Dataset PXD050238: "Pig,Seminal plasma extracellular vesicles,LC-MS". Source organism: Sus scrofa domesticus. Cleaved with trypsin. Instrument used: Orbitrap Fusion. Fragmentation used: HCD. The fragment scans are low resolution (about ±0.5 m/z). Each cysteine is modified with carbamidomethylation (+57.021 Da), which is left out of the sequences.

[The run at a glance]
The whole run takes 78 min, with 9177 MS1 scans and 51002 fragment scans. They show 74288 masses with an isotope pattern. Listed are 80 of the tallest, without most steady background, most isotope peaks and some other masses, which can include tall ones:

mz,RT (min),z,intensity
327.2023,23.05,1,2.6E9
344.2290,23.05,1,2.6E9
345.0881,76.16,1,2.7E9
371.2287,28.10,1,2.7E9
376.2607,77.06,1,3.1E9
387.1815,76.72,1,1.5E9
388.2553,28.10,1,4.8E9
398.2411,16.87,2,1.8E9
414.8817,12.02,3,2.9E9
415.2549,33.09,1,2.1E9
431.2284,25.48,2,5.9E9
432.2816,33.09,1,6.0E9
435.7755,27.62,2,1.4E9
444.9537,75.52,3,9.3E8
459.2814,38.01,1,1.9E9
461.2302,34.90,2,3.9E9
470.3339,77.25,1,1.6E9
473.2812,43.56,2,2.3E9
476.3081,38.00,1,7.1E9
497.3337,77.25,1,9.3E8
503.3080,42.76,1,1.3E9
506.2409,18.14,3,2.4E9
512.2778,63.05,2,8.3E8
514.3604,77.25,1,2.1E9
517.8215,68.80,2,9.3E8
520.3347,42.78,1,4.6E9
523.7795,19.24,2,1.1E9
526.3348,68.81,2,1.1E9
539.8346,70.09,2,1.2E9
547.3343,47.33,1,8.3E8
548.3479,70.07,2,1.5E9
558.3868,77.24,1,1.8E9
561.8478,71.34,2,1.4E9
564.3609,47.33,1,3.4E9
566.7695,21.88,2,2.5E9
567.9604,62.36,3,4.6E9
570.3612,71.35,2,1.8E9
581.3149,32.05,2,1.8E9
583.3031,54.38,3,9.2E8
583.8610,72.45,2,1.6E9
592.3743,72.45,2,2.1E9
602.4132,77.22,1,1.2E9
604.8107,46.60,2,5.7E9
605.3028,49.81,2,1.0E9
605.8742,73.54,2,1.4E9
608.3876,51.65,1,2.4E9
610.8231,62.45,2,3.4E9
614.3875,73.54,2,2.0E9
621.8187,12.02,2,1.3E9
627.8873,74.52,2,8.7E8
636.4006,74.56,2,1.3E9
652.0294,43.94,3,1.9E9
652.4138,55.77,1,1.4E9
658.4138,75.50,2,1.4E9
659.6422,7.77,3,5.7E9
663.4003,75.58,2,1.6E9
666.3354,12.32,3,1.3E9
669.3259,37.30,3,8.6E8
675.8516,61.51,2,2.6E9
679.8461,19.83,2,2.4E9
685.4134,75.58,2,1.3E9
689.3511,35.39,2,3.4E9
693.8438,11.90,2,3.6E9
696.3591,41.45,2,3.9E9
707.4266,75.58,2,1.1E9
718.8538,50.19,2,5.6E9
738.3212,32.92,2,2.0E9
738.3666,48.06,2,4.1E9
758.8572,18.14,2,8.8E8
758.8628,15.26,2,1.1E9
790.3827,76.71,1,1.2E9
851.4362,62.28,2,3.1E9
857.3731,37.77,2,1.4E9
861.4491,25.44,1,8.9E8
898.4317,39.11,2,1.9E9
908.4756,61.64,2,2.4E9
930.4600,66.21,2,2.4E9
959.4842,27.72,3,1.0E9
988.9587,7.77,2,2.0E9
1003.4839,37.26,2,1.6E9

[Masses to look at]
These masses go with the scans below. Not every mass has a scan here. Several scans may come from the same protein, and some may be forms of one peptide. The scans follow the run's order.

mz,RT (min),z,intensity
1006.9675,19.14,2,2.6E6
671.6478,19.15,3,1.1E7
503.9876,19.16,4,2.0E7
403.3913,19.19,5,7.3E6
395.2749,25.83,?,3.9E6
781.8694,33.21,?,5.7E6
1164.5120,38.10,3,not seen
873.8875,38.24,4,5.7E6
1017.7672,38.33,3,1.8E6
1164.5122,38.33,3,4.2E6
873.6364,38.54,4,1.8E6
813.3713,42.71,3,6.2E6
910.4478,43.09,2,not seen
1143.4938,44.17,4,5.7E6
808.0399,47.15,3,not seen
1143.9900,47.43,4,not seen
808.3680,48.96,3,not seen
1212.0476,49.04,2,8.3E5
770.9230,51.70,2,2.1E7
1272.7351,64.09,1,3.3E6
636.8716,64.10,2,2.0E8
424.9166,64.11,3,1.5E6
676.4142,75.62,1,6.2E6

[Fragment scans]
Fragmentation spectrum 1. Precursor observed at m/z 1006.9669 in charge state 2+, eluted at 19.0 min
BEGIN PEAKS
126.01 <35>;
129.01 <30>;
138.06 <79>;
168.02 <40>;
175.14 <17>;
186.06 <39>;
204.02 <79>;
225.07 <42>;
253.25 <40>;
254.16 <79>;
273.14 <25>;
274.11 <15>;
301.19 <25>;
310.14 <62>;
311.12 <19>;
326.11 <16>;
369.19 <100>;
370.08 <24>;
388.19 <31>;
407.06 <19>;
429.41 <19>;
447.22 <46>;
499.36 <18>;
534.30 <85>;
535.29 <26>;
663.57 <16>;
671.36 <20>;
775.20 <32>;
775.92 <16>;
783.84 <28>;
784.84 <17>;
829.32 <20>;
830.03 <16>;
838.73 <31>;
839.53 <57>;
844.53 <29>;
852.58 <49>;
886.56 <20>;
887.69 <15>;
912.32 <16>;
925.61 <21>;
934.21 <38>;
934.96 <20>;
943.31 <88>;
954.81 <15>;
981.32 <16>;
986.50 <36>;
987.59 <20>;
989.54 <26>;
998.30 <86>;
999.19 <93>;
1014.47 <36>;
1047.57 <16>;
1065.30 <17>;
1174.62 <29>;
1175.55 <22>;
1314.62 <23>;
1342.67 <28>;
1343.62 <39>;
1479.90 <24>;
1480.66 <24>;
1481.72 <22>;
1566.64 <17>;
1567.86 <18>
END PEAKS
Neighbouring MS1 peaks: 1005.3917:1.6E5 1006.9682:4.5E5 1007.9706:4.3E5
Candidate peptides:
1) RPDFCPLQCPAHSHYK, probability 0.99
What each peak is:
- 129.01: a1+ or y1-H2O+
- 254.16: b2+
- 310.14: y2+
- 369.19: b3+
- 370.08: b3+ 13C
- 447.22: y3+
- 534.30: y4+
- 535.29: y4+ 13C
- 671.36: y5+
- 783.84: b13++
- 839.53: y7+
- 852.58: b14++
- 886.56: b7+
- 998.30: precursor-H2O++
- 1014.47: b8+
- 1174.62: b9+
- 1175.55: b9+ 13C
- 1314.62: a11+
- 1342.67: b11+
- 1480.66: y12-NH3+
- 1481.72: y12-NH3+ 13C
- 1566.64: b13+

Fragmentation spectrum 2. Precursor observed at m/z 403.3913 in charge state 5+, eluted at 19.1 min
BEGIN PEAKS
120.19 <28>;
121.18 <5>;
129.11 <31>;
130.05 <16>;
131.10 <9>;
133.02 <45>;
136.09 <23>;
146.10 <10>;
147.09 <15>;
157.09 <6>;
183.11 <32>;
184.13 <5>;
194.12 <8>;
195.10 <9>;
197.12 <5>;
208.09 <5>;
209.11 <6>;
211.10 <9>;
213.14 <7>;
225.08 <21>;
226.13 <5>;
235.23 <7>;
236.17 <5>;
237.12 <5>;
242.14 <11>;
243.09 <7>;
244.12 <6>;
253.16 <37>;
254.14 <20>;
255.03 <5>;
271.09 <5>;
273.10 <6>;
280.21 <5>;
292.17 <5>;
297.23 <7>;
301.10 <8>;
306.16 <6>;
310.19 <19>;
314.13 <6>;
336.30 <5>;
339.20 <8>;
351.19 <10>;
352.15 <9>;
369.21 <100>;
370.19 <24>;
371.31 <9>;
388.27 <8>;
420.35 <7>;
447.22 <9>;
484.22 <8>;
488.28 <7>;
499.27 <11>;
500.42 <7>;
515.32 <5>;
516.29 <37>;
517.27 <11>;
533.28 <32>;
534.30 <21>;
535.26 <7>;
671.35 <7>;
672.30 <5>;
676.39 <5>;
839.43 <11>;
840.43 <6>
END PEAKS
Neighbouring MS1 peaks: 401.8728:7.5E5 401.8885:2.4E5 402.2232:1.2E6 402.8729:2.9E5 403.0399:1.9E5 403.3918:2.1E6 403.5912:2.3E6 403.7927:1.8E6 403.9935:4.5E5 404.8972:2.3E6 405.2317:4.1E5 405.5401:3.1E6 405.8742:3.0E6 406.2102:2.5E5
The same neutral mass as scan 1, in a different charge state and at about the same time. The peaks in common include scan 1's b3+, y2+, y3+, y4+, y5+ and y7+.
Candidate peptides:
1) RPDFCPLQCPAHSHYK, probability 0.99
What each peak is:
- 120.19: F immonium
- 129.11: a1+ or y1-H2O+
- 136.09: Y immonium
- 147.09: y1+
- 292.17: y2-H2O+
- 310.19: y2+
- 351.19: b3-H2O+
- 369.21: b3+
- 370.19: b3+ 13C
- 447.22: y3+
- 516.29: b4+
- 534.30: y4+
- 535.26: y4+ 13C
- 671.35: y5+
- 676.39: b5+
- 839.43: y7+
- 840.43: y7+ 13C

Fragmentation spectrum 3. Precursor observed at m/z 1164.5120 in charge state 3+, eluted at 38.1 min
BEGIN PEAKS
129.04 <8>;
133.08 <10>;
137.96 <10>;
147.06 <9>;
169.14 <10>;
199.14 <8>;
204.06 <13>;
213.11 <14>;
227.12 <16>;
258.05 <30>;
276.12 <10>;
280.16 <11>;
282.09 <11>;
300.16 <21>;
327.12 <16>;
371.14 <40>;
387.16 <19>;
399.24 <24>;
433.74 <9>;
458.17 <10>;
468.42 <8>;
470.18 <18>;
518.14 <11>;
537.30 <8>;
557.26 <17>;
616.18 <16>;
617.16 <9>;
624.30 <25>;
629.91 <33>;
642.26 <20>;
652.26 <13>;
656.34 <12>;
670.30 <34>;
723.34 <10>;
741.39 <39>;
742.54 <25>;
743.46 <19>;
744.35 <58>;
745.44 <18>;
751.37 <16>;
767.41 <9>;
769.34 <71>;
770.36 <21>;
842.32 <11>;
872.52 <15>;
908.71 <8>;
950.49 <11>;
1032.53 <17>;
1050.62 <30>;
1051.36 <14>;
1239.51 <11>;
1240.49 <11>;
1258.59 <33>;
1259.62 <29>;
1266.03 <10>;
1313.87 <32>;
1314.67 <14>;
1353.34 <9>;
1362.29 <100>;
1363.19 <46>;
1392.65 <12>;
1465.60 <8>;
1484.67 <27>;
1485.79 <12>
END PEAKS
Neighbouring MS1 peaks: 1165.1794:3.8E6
Candidate peptides:
1) VPDSPCLPPPTCAPGGDCEPEPECKPELEEK, probability 0.90
What each peak is:
- 129.04: y1-H2O+
- 147.06: y1+
- 169.14: a2+
- 276.12: y2+
- 371.14: a4+
- 387.16: y3-H2O+
- 399.24: b4+
- 433.74: b8++
- 518.14: y4+
- 629.91: y10++
- 656.34: b6+
- 741.39: a7+
- 744.35: y6+
- 745.44: y6+ 13C
- 751.37: b7-H2O+
- 769.34: b7+
- 770.36: b7+ 13C
- 872.52: y7+
- 908.71: y24+++
- 1032.53: y8+
- 1050.62: y18++
- 1240.49: y10-H2O+
- 1258.59: y10+
- 1259.62: y10+ 13C
- 1313.87: y23++
- 1362.29: y24++
- 1392.65: b13+
- 1484.67: y12+
- 1485.79: y12+ 13C

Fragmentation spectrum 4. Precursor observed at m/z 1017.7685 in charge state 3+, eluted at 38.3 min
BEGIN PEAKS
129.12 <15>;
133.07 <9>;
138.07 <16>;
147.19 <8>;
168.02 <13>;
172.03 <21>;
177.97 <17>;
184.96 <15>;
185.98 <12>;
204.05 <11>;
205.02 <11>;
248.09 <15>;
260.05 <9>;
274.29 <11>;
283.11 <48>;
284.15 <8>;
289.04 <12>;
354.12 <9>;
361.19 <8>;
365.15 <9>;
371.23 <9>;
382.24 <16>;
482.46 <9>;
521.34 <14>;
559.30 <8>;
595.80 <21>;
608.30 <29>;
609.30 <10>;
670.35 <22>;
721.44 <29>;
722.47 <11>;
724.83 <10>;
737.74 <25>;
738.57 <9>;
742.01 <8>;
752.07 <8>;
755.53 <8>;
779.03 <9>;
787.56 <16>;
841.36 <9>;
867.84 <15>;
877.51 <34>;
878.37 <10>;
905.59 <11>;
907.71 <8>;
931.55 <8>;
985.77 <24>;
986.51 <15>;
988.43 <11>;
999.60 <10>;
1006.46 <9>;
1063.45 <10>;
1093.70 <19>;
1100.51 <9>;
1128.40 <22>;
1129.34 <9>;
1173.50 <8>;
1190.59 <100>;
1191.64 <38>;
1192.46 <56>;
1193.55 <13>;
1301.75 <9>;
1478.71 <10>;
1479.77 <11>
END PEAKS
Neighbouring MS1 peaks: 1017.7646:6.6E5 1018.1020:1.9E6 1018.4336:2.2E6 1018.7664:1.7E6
Candidate peptides:
1) GM(+15.99)ACQDHSCEPGQVCQPSEGVLSCITK, probability 0.98
What each peak is:
- 129.12: y1-H2O+
- 147.19: y1+
- 205.02: b2+
- 248.09: a3+ or y2+
- 361.19: y3+ or y6++
- 521.34: y4+
- 595.80: y11++
- 608.30: y5+
- 609.30: y5+ 13C
- 721.44: y6+
- 722.47: y6+ 13C
- 737.74: b13++
- 787.56: b14++
- 877.51: y8+
- 878.37: y8+ 13C
- 931.55: b16++
- 1006.46: y9+
- 1063.45: b9+
- 1093.70: y10+
- 1173.50: y11-NH3+
- 1190.59: y11+
- 1191.64: y11+ 13C
- 1192.46: b10+
- 1193.55: b10+ 13C
- 1478.71: y13+
- 1479.77: y13+ 13C

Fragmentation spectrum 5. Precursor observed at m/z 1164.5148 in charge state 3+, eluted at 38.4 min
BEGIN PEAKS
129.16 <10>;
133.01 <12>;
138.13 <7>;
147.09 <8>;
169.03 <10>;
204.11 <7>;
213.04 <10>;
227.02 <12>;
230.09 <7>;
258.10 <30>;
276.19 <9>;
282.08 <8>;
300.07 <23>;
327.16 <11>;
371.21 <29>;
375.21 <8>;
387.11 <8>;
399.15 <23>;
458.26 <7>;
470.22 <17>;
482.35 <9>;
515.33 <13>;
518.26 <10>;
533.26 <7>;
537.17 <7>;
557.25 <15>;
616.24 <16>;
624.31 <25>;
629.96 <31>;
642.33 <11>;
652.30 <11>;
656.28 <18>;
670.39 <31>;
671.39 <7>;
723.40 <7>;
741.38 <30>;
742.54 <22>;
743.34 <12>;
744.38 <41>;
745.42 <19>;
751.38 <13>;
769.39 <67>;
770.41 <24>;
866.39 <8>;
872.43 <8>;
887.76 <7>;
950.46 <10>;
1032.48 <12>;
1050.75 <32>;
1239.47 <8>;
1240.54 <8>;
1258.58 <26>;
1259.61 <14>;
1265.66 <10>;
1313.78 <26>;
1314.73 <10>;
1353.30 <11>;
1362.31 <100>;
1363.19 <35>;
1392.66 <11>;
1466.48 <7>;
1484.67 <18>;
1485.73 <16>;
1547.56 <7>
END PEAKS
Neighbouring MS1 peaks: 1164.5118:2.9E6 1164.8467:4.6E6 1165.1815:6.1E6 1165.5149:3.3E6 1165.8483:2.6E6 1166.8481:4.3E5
Same precursor as scan 3 and at about the same time. Recurring here: that scan's y7+, y8+, y10+, y10++, y12+, y18++, y23++ and y24++.
Candidate peptides:
1) VPDSPCLPPPTCAPGGDCEPEPECKPELEEK, probability 0.90
What each peak is:
- 129.16: y1-H2O+
- 147.09: y1+
- 169.03: a2+
- 258.10: y2-H2O+
- 276.19: y2+
- 371.21: a4+
- 387.11: y3-H2O+
- 399.15: b4+
- 482.35: b9++
- 518.26: y4+
- 629.96: y10++
- 656.28: b6+
- 741.38: a7+
- 744.38: y6+
- 745.42: y6+ 13C
- 751.38: b7-H2O+
- 769.39: b7+
- 770.41: b7+ 13C
- 866.39: b8+
- 872.43: y7+
- 1032.48: y8+
- 1050.75: y18++
- 1258.58: y10+
- 1259.61: y10+ 13C
- 1313.78: y23++
- 1353.30: y24-H2O++
- 1362.31: y24++
- 1392.66: b13+
- 1484.67: y12+
- 1485.73: y12+ 13C
- 1547.56: y27++

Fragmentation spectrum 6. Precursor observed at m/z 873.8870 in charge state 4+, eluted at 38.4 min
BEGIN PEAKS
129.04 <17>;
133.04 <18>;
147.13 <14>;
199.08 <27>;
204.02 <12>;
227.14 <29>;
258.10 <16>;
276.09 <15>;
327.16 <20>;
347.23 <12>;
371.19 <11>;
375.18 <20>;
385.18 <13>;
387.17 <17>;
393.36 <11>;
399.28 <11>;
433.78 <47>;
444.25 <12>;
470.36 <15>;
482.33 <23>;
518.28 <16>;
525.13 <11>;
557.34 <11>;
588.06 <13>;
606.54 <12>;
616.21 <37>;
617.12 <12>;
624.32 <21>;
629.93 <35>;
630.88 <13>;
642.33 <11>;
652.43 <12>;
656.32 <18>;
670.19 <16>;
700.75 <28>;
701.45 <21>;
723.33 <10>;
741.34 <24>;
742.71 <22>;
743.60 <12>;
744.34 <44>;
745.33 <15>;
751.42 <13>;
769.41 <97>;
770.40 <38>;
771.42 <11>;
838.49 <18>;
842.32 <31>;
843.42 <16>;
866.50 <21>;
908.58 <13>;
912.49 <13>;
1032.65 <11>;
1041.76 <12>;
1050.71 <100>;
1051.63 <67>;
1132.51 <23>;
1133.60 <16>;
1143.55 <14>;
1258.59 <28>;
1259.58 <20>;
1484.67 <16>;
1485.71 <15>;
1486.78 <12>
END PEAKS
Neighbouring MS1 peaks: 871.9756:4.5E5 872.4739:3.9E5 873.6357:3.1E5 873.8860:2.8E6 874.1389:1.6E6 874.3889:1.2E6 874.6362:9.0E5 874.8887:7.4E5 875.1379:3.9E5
Candidate peptides:
1) VPDSPCLPPPTCAPGGDCEPEPECKPELEEK isolated at M+1, probability 0.90
What each peak is:
- 147.13: y1+
- 276.09: y2+
- 371.19: a4+
- 399.28: b4+
- 433.78: b8++
- 518.28: y4+
- 629.93: y10++
- 656.32: b6+
- 700.75: y18+++
- 744.34: y6+
- 745.33: y6+ 13C
- 751.42: b7-H2O+
- 769.41: b7+
- 770.40: b7+ 13C
- 838.49: a8+
- 866.50: b8+
- 908.58: y24+++
- 1032.65: y8+ or a10+
- 1050.71: y18++
- 1143.55: b11-H2O+ or y9-H2O+
- 1258.59: y10+
- 1259.58: y10+ 13C
- 1484.67: y12+
- 1485.71: y12+ 13C

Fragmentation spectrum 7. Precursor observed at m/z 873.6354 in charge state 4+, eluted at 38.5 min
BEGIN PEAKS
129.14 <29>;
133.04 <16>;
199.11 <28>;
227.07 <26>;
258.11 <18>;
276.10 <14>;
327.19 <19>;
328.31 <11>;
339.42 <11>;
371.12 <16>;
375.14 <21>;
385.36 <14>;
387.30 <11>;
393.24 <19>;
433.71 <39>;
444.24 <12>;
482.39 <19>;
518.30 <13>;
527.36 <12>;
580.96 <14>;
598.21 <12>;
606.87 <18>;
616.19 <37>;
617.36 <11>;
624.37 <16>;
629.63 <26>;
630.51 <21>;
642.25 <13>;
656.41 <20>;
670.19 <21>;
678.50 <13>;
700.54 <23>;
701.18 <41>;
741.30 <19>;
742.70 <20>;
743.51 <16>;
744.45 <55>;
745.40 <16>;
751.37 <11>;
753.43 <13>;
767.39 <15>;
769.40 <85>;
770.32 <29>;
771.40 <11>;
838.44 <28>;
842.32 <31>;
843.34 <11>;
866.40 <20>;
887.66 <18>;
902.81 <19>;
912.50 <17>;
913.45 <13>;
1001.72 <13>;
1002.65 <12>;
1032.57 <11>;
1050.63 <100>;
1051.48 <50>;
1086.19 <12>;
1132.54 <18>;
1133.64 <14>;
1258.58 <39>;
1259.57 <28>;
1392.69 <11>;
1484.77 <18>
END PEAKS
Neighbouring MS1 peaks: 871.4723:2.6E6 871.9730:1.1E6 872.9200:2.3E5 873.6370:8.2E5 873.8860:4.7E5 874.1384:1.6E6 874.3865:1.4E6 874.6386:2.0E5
Same neutral mass as scan 3, at another charge and at about the same time. Recurring here: scan 3's b13+, y2+, y4+, y6+, y8+, y10+, y12+ and y18++.
Candidate peptides:
1) VPDSPCLPPPTCAPGGDCEPEPECKPELEEK, probability 0.99
What each peak is:
- 129.14: y1-H2O+
- 276.10: y2+
- 385.36: b7++
- 387.30: y3-H2O+
- 433.71: b8++
- 482.39: b9++
- 518.30: y4+
- 656.41: b6+
- 744.45: y6+
- 745.40: y6+ 13C
- 751.37: b7-H2O+
- 769.40: b7+
- 770.32: b7+ 13C
- 838.44: a8+
- 866.40: b8+
- 887.66: y14++
- 1032.57: y8+
- 1050.63: y18++
- 1086.19: y19++
- 1258.58: y10+
- 1259.57: y10+ 13C
- 1392.69: b13+
- 1484.77: y12+

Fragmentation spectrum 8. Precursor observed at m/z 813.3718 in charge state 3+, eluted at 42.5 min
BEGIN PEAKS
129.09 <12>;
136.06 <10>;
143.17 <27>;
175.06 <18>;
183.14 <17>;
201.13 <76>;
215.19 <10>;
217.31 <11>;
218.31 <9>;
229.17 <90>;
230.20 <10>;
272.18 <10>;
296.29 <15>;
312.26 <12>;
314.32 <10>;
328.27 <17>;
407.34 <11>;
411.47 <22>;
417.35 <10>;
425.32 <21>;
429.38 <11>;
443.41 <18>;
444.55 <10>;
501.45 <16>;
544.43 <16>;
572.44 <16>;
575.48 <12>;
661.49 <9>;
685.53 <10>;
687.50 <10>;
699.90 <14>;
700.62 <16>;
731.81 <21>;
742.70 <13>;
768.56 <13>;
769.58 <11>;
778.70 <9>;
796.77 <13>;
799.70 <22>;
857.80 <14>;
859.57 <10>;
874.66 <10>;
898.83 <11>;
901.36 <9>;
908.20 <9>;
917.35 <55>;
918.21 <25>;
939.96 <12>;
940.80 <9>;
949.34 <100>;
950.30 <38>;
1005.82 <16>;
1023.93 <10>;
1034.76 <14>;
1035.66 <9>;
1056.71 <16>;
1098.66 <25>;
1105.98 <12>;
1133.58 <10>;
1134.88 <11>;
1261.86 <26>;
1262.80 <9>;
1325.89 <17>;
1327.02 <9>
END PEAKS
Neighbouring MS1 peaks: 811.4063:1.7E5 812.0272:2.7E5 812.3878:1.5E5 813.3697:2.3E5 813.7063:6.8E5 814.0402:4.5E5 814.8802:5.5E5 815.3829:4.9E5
Candidate peptides:
1) VEVTLPSSYHGAVCGLCGNM(+15.99)DR, probability 0.90
What each peak is:
- 136.06: Y immonium
- 175.06: y1+
- 201.13: a2+
- 229.17: b2+
- 328.27: b3+
- 429.38: b4+
- 768.56: y6+
- 949.34: y17++
- 1005.82: y18++
- 1098.66: y9+
- 1105.98: y20++

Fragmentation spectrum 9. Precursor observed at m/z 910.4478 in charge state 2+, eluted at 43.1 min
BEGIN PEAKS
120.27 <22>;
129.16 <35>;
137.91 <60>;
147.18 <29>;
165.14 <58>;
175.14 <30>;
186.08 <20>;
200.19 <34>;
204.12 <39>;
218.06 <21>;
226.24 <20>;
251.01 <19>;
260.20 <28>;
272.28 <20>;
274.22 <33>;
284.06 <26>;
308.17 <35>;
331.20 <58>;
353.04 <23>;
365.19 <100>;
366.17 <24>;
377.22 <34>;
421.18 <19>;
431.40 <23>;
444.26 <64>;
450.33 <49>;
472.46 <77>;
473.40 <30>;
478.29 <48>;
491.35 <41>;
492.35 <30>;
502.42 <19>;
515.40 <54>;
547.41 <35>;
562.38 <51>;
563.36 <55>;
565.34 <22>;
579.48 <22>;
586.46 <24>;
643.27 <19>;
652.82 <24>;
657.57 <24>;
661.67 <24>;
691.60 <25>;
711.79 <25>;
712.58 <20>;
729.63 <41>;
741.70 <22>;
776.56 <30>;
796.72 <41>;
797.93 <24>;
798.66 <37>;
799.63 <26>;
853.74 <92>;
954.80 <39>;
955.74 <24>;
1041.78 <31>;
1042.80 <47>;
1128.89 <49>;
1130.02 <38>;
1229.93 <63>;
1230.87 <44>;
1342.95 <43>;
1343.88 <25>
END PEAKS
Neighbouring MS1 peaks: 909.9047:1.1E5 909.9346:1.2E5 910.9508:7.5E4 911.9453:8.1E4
Candidate peptides:
1) FCGLLTSSTGPLAACHK, probability 0.99
What each peak is:
- 147.18: y1+
- 308.17: b2+
- 365.19: b3+
- 366.17: b3+ 13C
- 444.26: y3+
- 515.40: y4+
- 586.46: y5+
- 796.72: y7+
- 853.74: y8+
- 954.80: y9+
- 955.74: y9+ 13C
- 1041.78: y10+
- 1128.89: y11+
- 1130.02: y11+ 13C
- 1229.93: y12+
- 1230.87: y12+ 13C
- 1342.95: y13+
- 1343.88: y13+ 13C

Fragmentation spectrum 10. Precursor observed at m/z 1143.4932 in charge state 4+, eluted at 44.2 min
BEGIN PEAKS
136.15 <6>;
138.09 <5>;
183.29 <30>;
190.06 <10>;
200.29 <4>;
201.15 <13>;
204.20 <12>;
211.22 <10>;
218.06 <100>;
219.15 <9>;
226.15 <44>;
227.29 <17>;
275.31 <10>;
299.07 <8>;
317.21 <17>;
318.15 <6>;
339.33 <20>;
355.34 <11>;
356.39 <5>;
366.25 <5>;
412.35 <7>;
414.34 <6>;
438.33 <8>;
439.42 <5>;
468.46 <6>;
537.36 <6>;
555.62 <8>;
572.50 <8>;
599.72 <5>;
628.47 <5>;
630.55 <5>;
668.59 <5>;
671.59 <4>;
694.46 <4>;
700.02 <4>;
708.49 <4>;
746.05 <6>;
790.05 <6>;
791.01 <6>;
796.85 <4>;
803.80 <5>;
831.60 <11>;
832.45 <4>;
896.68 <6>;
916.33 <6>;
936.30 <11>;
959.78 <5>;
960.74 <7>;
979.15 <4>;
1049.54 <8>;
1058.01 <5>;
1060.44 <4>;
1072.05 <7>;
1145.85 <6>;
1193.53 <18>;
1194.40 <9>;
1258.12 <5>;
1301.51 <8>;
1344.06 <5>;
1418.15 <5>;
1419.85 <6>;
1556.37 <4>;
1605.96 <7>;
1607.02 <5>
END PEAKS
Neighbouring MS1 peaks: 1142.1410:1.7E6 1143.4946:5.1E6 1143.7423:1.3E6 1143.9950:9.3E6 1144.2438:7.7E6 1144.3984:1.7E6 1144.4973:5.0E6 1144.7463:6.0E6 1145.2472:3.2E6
Candidate peptides:
1) GCVPIQECGCYHNGVYYEPEQTVLIDNCQQQCVCHAGK, probability 0.90
What each peak is:
- 136.15: Y immonium
- 190.06: a2+
- 201.15: b2-NH3+
- 204.20: y2+
- 218.06: b2+
- 275.31: y3+
- 299.07: b3-H2O+
- 317.21: b3+
- 412.35: y4+
- 414.34: b4+
- 572.50: y5+
- 831.60: y7+
- 832.45: y7+ 13C
- 1193.53: y20++

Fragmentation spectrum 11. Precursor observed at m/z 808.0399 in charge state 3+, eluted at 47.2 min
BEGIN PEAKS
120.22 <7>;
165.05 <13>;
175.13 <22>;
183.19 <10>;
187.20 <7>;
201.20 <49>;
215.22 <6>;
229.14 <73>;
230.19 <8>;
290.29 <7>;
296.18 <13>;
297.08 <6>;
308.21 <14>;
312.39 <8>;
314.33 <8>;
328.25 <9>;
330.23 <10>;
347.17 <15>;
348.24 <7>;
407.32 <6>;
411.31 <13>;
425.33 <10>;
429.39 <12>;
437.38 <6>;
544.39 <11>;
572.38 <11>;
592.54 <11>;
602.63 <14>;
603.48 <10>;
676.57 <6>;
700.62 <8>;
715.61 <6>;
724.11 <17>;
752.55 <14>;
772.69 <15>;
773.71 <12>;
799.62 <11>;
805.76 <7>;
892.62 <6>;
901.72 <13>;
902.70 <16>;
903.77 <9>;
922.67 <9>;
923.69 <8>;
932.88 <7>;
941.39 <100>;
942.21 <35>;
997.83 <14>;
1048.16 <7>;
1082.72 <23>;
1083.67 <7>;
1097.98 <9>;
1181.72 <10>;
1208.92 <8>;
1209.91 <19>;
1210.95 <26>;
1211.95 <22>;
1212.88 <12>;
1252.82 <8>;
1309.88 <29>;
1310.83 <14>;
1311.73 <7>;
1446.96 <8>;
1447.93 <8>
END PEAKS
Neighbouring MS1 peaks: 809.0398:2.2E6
Compared with scan 8, the neutral mass is about 16.00 Da lighter. Recurring here: that scan's b2+, b3+, b4+ and y1+. Moved by the same mass, divided by the ion's charge: that scan's y6+ to 752.55, y9+ to 1082.72, y17++ to 941.39, y18++ to 997.83, y20++ to 1097.98.
Candidate peptides:
1) VEVTLPSSYHGAVCGLCGNMDR, probability 0.99
What each peak is:
- 175.13: y1+
- 201.20: a2+
- 229.14: b2+
- 290.29: y2+
- 328.25: b3+
- 411.31: b4-H2O+
- 429.39: b4+
- 592.54: y5+
- 724.11: y13++
- 752.55: y6+
- 805.76: y14++
- 892.62: y16++
- 922.67: y8+
- 941.39: y17++
- 997.83: y18++
- 1048.16: y19++
- 1082.72: y9+
- 1083.67: y9+ 13C
- 1097.98: y20++
- 1181.72: y10+
- 1252.82: y11+
- 1309.88: y12+
- 1310.83: y12+ 13C
- 1446.96: y13+
- 1447.93: y13+ 13C

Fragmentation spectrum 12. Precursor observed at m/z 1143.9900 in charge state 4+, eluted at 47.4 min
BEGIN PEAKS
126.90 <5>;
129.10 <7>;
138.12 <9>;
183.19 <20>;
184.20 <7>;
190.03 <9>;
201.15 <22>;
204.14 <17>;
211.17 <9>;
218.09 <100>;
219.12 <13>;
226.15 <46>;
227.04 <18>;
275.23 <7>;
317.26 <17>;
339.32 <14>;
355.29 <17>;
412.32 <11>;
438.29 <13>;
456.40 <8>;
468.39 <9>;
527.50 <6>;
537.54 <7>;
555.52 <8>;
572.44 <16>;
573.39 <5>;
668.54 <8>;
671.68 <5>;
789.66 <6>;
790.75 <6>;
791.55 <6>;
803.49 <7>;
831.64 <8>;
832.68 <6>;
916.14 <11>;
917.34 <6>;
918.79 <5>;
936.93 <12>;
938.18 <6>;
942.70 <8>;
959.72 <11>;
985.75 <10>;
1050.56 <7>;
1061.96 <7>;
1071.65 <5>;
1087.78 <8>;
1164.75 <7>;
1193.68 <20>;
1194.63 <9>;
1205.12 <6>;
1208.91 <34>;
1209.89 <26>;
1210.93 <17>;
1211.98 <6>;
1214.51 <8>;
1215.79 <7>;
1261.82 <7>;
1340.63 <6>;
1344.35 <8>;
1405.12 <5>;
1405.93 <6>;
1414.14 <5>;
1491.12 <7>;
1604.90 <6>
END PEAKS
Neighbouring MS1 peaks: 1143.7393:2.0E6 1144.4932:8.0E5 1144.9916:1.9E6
Candidate peptides:
1) GCVPIQECGCYHNGVYYEPEQTVLIDN(+0.98)CQQQCVCHAGK isolated at M+1, probability 0.60
2) GCVPIQECGCYHN(+0.98)GVYYEPEQTVLIDN(+0.98)CQQQCVCHAGK, probability 0.15
What each peak is for the first candidate:
- 138.12: y3++
- 190.03: a2+
- 201.15: b2-NH3+
- 204.14: y2+
- 218.09: b2+
- 275.23: y3+
- 317.26: b3+
- 412.32: y4+
- 527.50: b5+
- 572.44: y5+
- 573.39: y5+ 13C
- 803.49: y13++
- 831.64: y7+
- 959.72: y8+
- 1193.68: y20++
- 1215.79: y10+

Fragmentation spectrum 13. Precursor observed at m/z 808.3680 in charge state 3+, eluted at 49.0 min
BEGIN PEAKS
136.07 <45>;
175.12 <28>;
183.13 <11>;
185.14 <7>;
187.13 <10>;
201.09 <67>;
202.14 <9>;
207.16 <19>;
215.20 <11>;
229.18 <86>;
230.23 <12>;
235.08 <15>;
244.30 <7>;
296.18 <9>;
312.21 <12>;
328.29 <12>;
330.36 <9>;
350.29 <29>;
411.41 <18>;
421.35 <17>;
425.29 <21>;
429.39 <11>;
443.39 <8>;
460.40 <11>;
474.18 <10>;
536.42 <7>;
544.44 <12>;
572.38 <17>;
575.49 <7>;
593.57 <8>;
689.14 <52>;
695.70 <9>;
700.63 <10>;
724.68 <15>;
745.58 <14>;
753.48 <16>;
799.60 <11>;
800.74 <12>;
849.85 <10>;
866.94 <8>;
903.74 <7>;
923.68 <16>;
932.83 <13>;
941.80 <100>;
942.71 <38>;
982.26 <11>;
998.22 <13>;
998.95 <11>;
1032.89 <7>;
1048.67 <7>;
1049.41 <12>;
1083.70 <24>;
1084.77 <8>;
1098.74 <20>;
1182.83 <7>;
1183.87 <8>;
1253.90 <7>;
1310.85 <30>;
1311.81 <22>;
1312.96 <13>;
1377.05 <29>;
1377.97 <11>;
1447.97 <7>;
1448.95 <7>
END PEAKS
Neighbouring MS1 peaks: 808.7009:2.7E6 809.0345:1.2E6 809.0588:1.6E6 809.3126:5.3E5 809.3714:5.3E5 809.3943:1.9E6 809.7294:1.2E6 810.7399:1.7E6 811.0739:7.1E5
Compared with scan 11, the neutral mass is about 0.98 Da heavier. Shared peaks include scan 11's b2+, b3+, b4+, y1+, y17++ and y18++.
Candidate peptides:
1) VEVTLPSSYHGAVCGLCGN(+0.98)MDR, probability 0.98
What each peak is:
- 136.07: Y immonium
- 175.12: y1+
- 201.09: a2+
- 229.18: b2+
- 328.29: b3+
- 411.41: b4-H2O+
- 421.35: y3+
- 429.39: b4+
- 536.42: y4+
- 575.49: y5-H2O+
- 593.57: y5+
- 724.68: y13++
- 753.48: y6+
- 923.68: y8+
- 941.80: y17++
- 998.22: y18++
- 1048.67: y19++
- 1083.70: y9+
- 1084.77: y9+ 13C
- 1182.83: y10+
- 1253.90: y11+
- 1310.85: y12+
- 1311.81: y12+ 13C
- 1447.97: y13+
- 1448.95: y13+ 13C

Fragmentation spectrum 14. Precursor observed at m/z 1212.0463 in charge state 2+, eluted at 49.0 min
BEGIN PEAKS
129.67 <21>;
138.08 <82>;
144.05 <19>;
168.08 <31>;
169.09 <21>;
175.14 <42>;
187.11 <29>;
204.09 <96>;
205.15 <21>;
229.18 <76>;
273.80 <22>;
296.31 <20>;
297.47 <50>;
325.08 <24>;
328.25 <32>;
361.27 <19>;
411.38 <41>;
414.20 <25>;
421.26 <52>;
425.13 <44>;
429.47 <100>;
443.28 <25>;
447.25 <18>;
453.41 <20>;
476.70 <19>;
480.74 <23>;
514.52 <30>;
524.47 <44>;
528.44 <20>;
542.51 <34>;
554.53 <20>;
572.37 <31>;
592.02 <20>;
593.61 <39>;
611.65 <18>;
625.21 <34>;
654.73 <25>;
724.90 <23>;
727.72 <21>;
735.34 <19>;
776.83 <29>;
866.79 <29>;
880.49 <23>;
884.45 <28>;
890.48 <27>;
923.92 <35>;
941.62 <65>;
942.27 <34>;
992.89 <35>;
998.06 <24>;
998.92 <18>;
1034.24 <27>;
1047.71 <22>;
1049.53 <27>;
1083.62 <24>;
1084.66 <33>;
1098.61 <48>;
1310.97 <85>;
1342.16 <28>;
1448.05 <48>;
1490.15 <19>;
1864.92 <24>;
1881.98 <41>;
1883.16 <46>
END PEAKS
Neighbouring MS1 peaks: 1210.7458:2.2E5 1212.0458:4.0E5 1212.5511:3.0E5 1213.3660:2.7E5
The same neutral mass as scan 13, at another charge and at about the same time. Shared peaks include scan 13's y1+, y3+, y5+, y9+, y12+, y13+, y17++ and y18++.
Candidate peptides:
1) VEVTLPSSYHGAVCGLCGN(+0.98)MDR, probability 0.95
What each peak is:
- 175.14: y1+
- 229.18: b2+
- 328.25: b3+
- 411.38: b4-H2O+
- 421.26: y3+
- 429.47: b4+
- 514.52: a5+
- 524.47: b5-H2O+
- 542.51: b5+
- 593.61: y5+
- 611.65: a6+
- 735.34: y6-H2O+
- 866.79: y7+
- 941.62: y17++
- 998.06: y18++
- 1083.62: y9+
- 1310.97: y12+
- 1448.05: y13+
- 1864.92: y17-NH3+
- 1881.98: y17+
- 1883.16: y17+ 13C

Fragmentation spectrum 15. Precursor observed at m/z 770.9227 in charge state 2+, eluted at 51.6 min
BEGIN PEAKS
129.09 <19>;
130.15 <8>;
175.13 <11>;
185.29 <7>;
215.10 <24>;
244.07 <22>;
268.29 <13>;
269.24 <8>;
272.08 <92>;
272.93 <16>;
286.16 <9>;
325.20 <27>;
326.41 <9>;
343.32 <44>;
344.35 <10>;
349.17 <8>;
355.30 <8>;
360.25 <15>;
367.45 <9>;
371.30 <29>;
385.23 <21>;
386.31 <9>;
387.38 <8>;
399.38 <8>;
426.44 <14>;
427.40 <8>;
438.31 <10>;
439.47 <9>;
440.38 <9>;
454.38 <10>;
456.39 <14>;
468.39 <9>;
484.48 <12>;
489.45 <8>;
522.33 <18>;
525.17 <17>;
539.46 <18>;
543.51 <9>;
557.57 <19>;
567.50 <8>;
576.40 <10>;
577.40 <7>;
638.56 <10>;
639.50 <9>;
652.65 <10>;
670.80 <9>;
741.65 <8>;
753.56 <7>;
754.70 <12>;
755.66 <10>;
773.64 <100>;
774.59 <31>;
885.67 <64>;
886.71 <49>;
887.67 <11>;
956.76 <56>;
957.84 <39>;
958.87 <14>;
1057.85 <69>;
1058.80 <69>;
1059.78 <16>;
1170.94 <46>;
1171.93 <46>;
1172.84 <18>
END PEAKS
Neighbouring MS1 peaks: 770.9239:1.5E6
Candidate peptides:
1) VN(+0.98)GVLTALPVSEAGGR, probability 0.98
What each peak is:
- 175.13: y1+
- 215.10: b2+
- 272.08: b3+
- 343.32: a4+ or y4-NH3+
- 360.25: y4+
- 371.30: b4+
- 456.39: a5+
- 484.48: b5+
- 489.45: y5+
- 557.57: a6+
- 567.50: b6-H2O+
- 576.40: y6+
- 638.56: b7-H2O+
- 885.67: y9+
- 956.76: y10+
- 957.84: y10+ 13C
- 1057.85: y11+
- 1170.94: y12+

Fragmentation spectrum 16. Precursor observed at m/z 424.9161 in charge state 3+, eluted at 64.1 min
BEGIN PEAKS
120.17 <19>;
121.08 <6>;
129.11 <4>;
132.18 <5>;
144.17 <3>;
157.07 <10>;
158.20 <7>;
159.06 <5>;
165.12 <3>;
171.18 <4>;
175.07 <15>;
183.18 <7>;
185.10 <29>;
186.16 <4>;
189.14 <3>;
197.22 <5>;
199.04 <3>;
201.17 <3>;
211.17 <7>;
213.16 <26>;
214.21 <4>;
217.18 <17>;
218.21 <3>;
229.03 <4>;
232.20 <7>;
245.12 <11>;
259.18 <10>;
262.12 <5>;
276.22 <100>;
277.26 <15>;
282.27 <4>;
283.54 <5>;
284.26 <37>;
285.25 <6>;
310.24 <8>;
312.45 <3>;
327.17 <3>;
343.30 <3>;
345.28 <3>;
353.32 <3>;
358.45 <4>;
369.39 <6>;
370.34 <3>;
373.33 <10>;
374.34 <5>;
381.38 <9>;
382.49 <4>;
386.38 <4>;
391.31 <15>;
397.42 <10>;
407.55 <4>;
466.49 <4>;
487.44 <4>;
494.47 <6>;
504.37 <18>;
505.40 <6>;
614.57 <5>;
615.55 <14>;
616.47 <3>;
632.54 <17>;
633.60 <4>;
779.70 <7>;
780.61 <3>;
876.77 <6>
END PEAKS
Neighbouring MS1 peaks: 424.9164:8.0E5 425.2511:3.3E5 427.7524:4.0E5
Candidate peptides:
1) LVALPFQLDTR, probability 0.99
What each peak is:
- 120.17: F immonium
- 157.07: y1-H2O+
- 175.07: y1+
- 185.10: a2+
- 213.16: b2+
- 259.18: y2-NH3+
- 276.22: y2+
- 284.26: b3+
- 373.33: y3-H2O+
- 381.38: y6-H2O++
- 391.31: y3+
- 397.42: b4+
- 494.47: b5+
- 504.37: y4+
- 505.40: y4+ 13C
- 632.54: y5+
- 633.60: y5+ 13C

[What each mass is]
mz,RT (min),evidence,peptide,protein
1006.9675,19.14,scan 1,RPDFCPLQCPAHSHYK,FCGBP
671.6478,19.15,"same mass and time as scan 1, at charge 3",RPDFCPLQCPAHSHYK,FCGBP
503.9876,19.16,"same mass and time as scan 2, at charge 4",RPDFCPLQCPAHSHYK,FCGBP
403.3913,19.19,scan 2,RPDFCPLQCPAHSHYK,FCGBP
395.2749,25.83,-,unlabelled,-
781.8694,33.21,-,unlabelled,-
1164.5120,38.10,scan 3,VPDSPCLPPPTCAPGGDCEPEPECKPELEEK,FCGBP
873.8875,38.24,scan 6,VPDSPCLPPPTCAPGGDCEPEPECKPELEEK isolated at M+1,FCGBP
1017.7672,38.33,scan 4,GM(+15.99)ACQDHSCEPGQVCQPSEGVLSCITK,FCGBP
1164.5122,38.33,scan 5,VPDSPCLPPPTCAPGGDCEPEPECKPELEEK,FCGBP
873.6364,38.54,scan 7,VPDSPCLPPPTCAPGGDCEPEPECKPELEEK,FCGBP
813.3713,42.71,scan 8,VEVTLPSSYHGAVCGLCGNM(+15.99)DR,FCGBP
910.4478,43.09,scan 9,FCGLLTSSTGPLAACHK,FCGBP
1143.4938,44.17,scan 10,GCVPIQECGCYHNGVYYEPEQTVLIDNCQQQCVCHAGK,FCGBP
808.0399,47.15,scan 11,VEVTLPSSYHGAVCGLCGNMDR,FCGBP
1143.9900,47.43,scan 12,GCVPIQECGCYHNGVYYEPEQTVLIDN(+0.98)CQQQCVCHAGK isolated at M+1 (uncertain),"FCGBP, if the peptide is right"
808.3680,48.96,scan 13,VEVTLPSSYHGAVCGLCGN(+0.98)MDR,FCGBP
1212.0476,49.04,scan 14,VEVTLPSSYHGAVCGLCGN(+0.98)MDR,FCGBP
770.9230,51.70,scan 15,VN(+0.98)GVLTALPVSEAGGR,FCGBP
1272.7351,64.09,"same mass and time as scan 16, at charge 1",LVALPFQLDTR,FCGBP
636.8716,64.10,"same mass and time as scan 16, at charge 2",LVALPFQLDTR,FCGBP
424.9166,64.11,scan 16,LVALPFQLDTR,FCGBP
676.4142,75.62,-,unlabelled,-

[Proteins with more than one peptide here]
- Scans 1, 2, 3, 4, 5, 6, 7, 8, 9, 10, 11, 13, 14, 15 and 16: 8 peptides of Fc gamma binding protein (FCGBP, A0A8D1ZJ65). These scans cover residues 980-1010, 1016-1032, 1134-1198, 1312-1327, 1355-1376, 1713-1723 and 1885-1900 of its 2559 residues. Scan 12 may belong here too.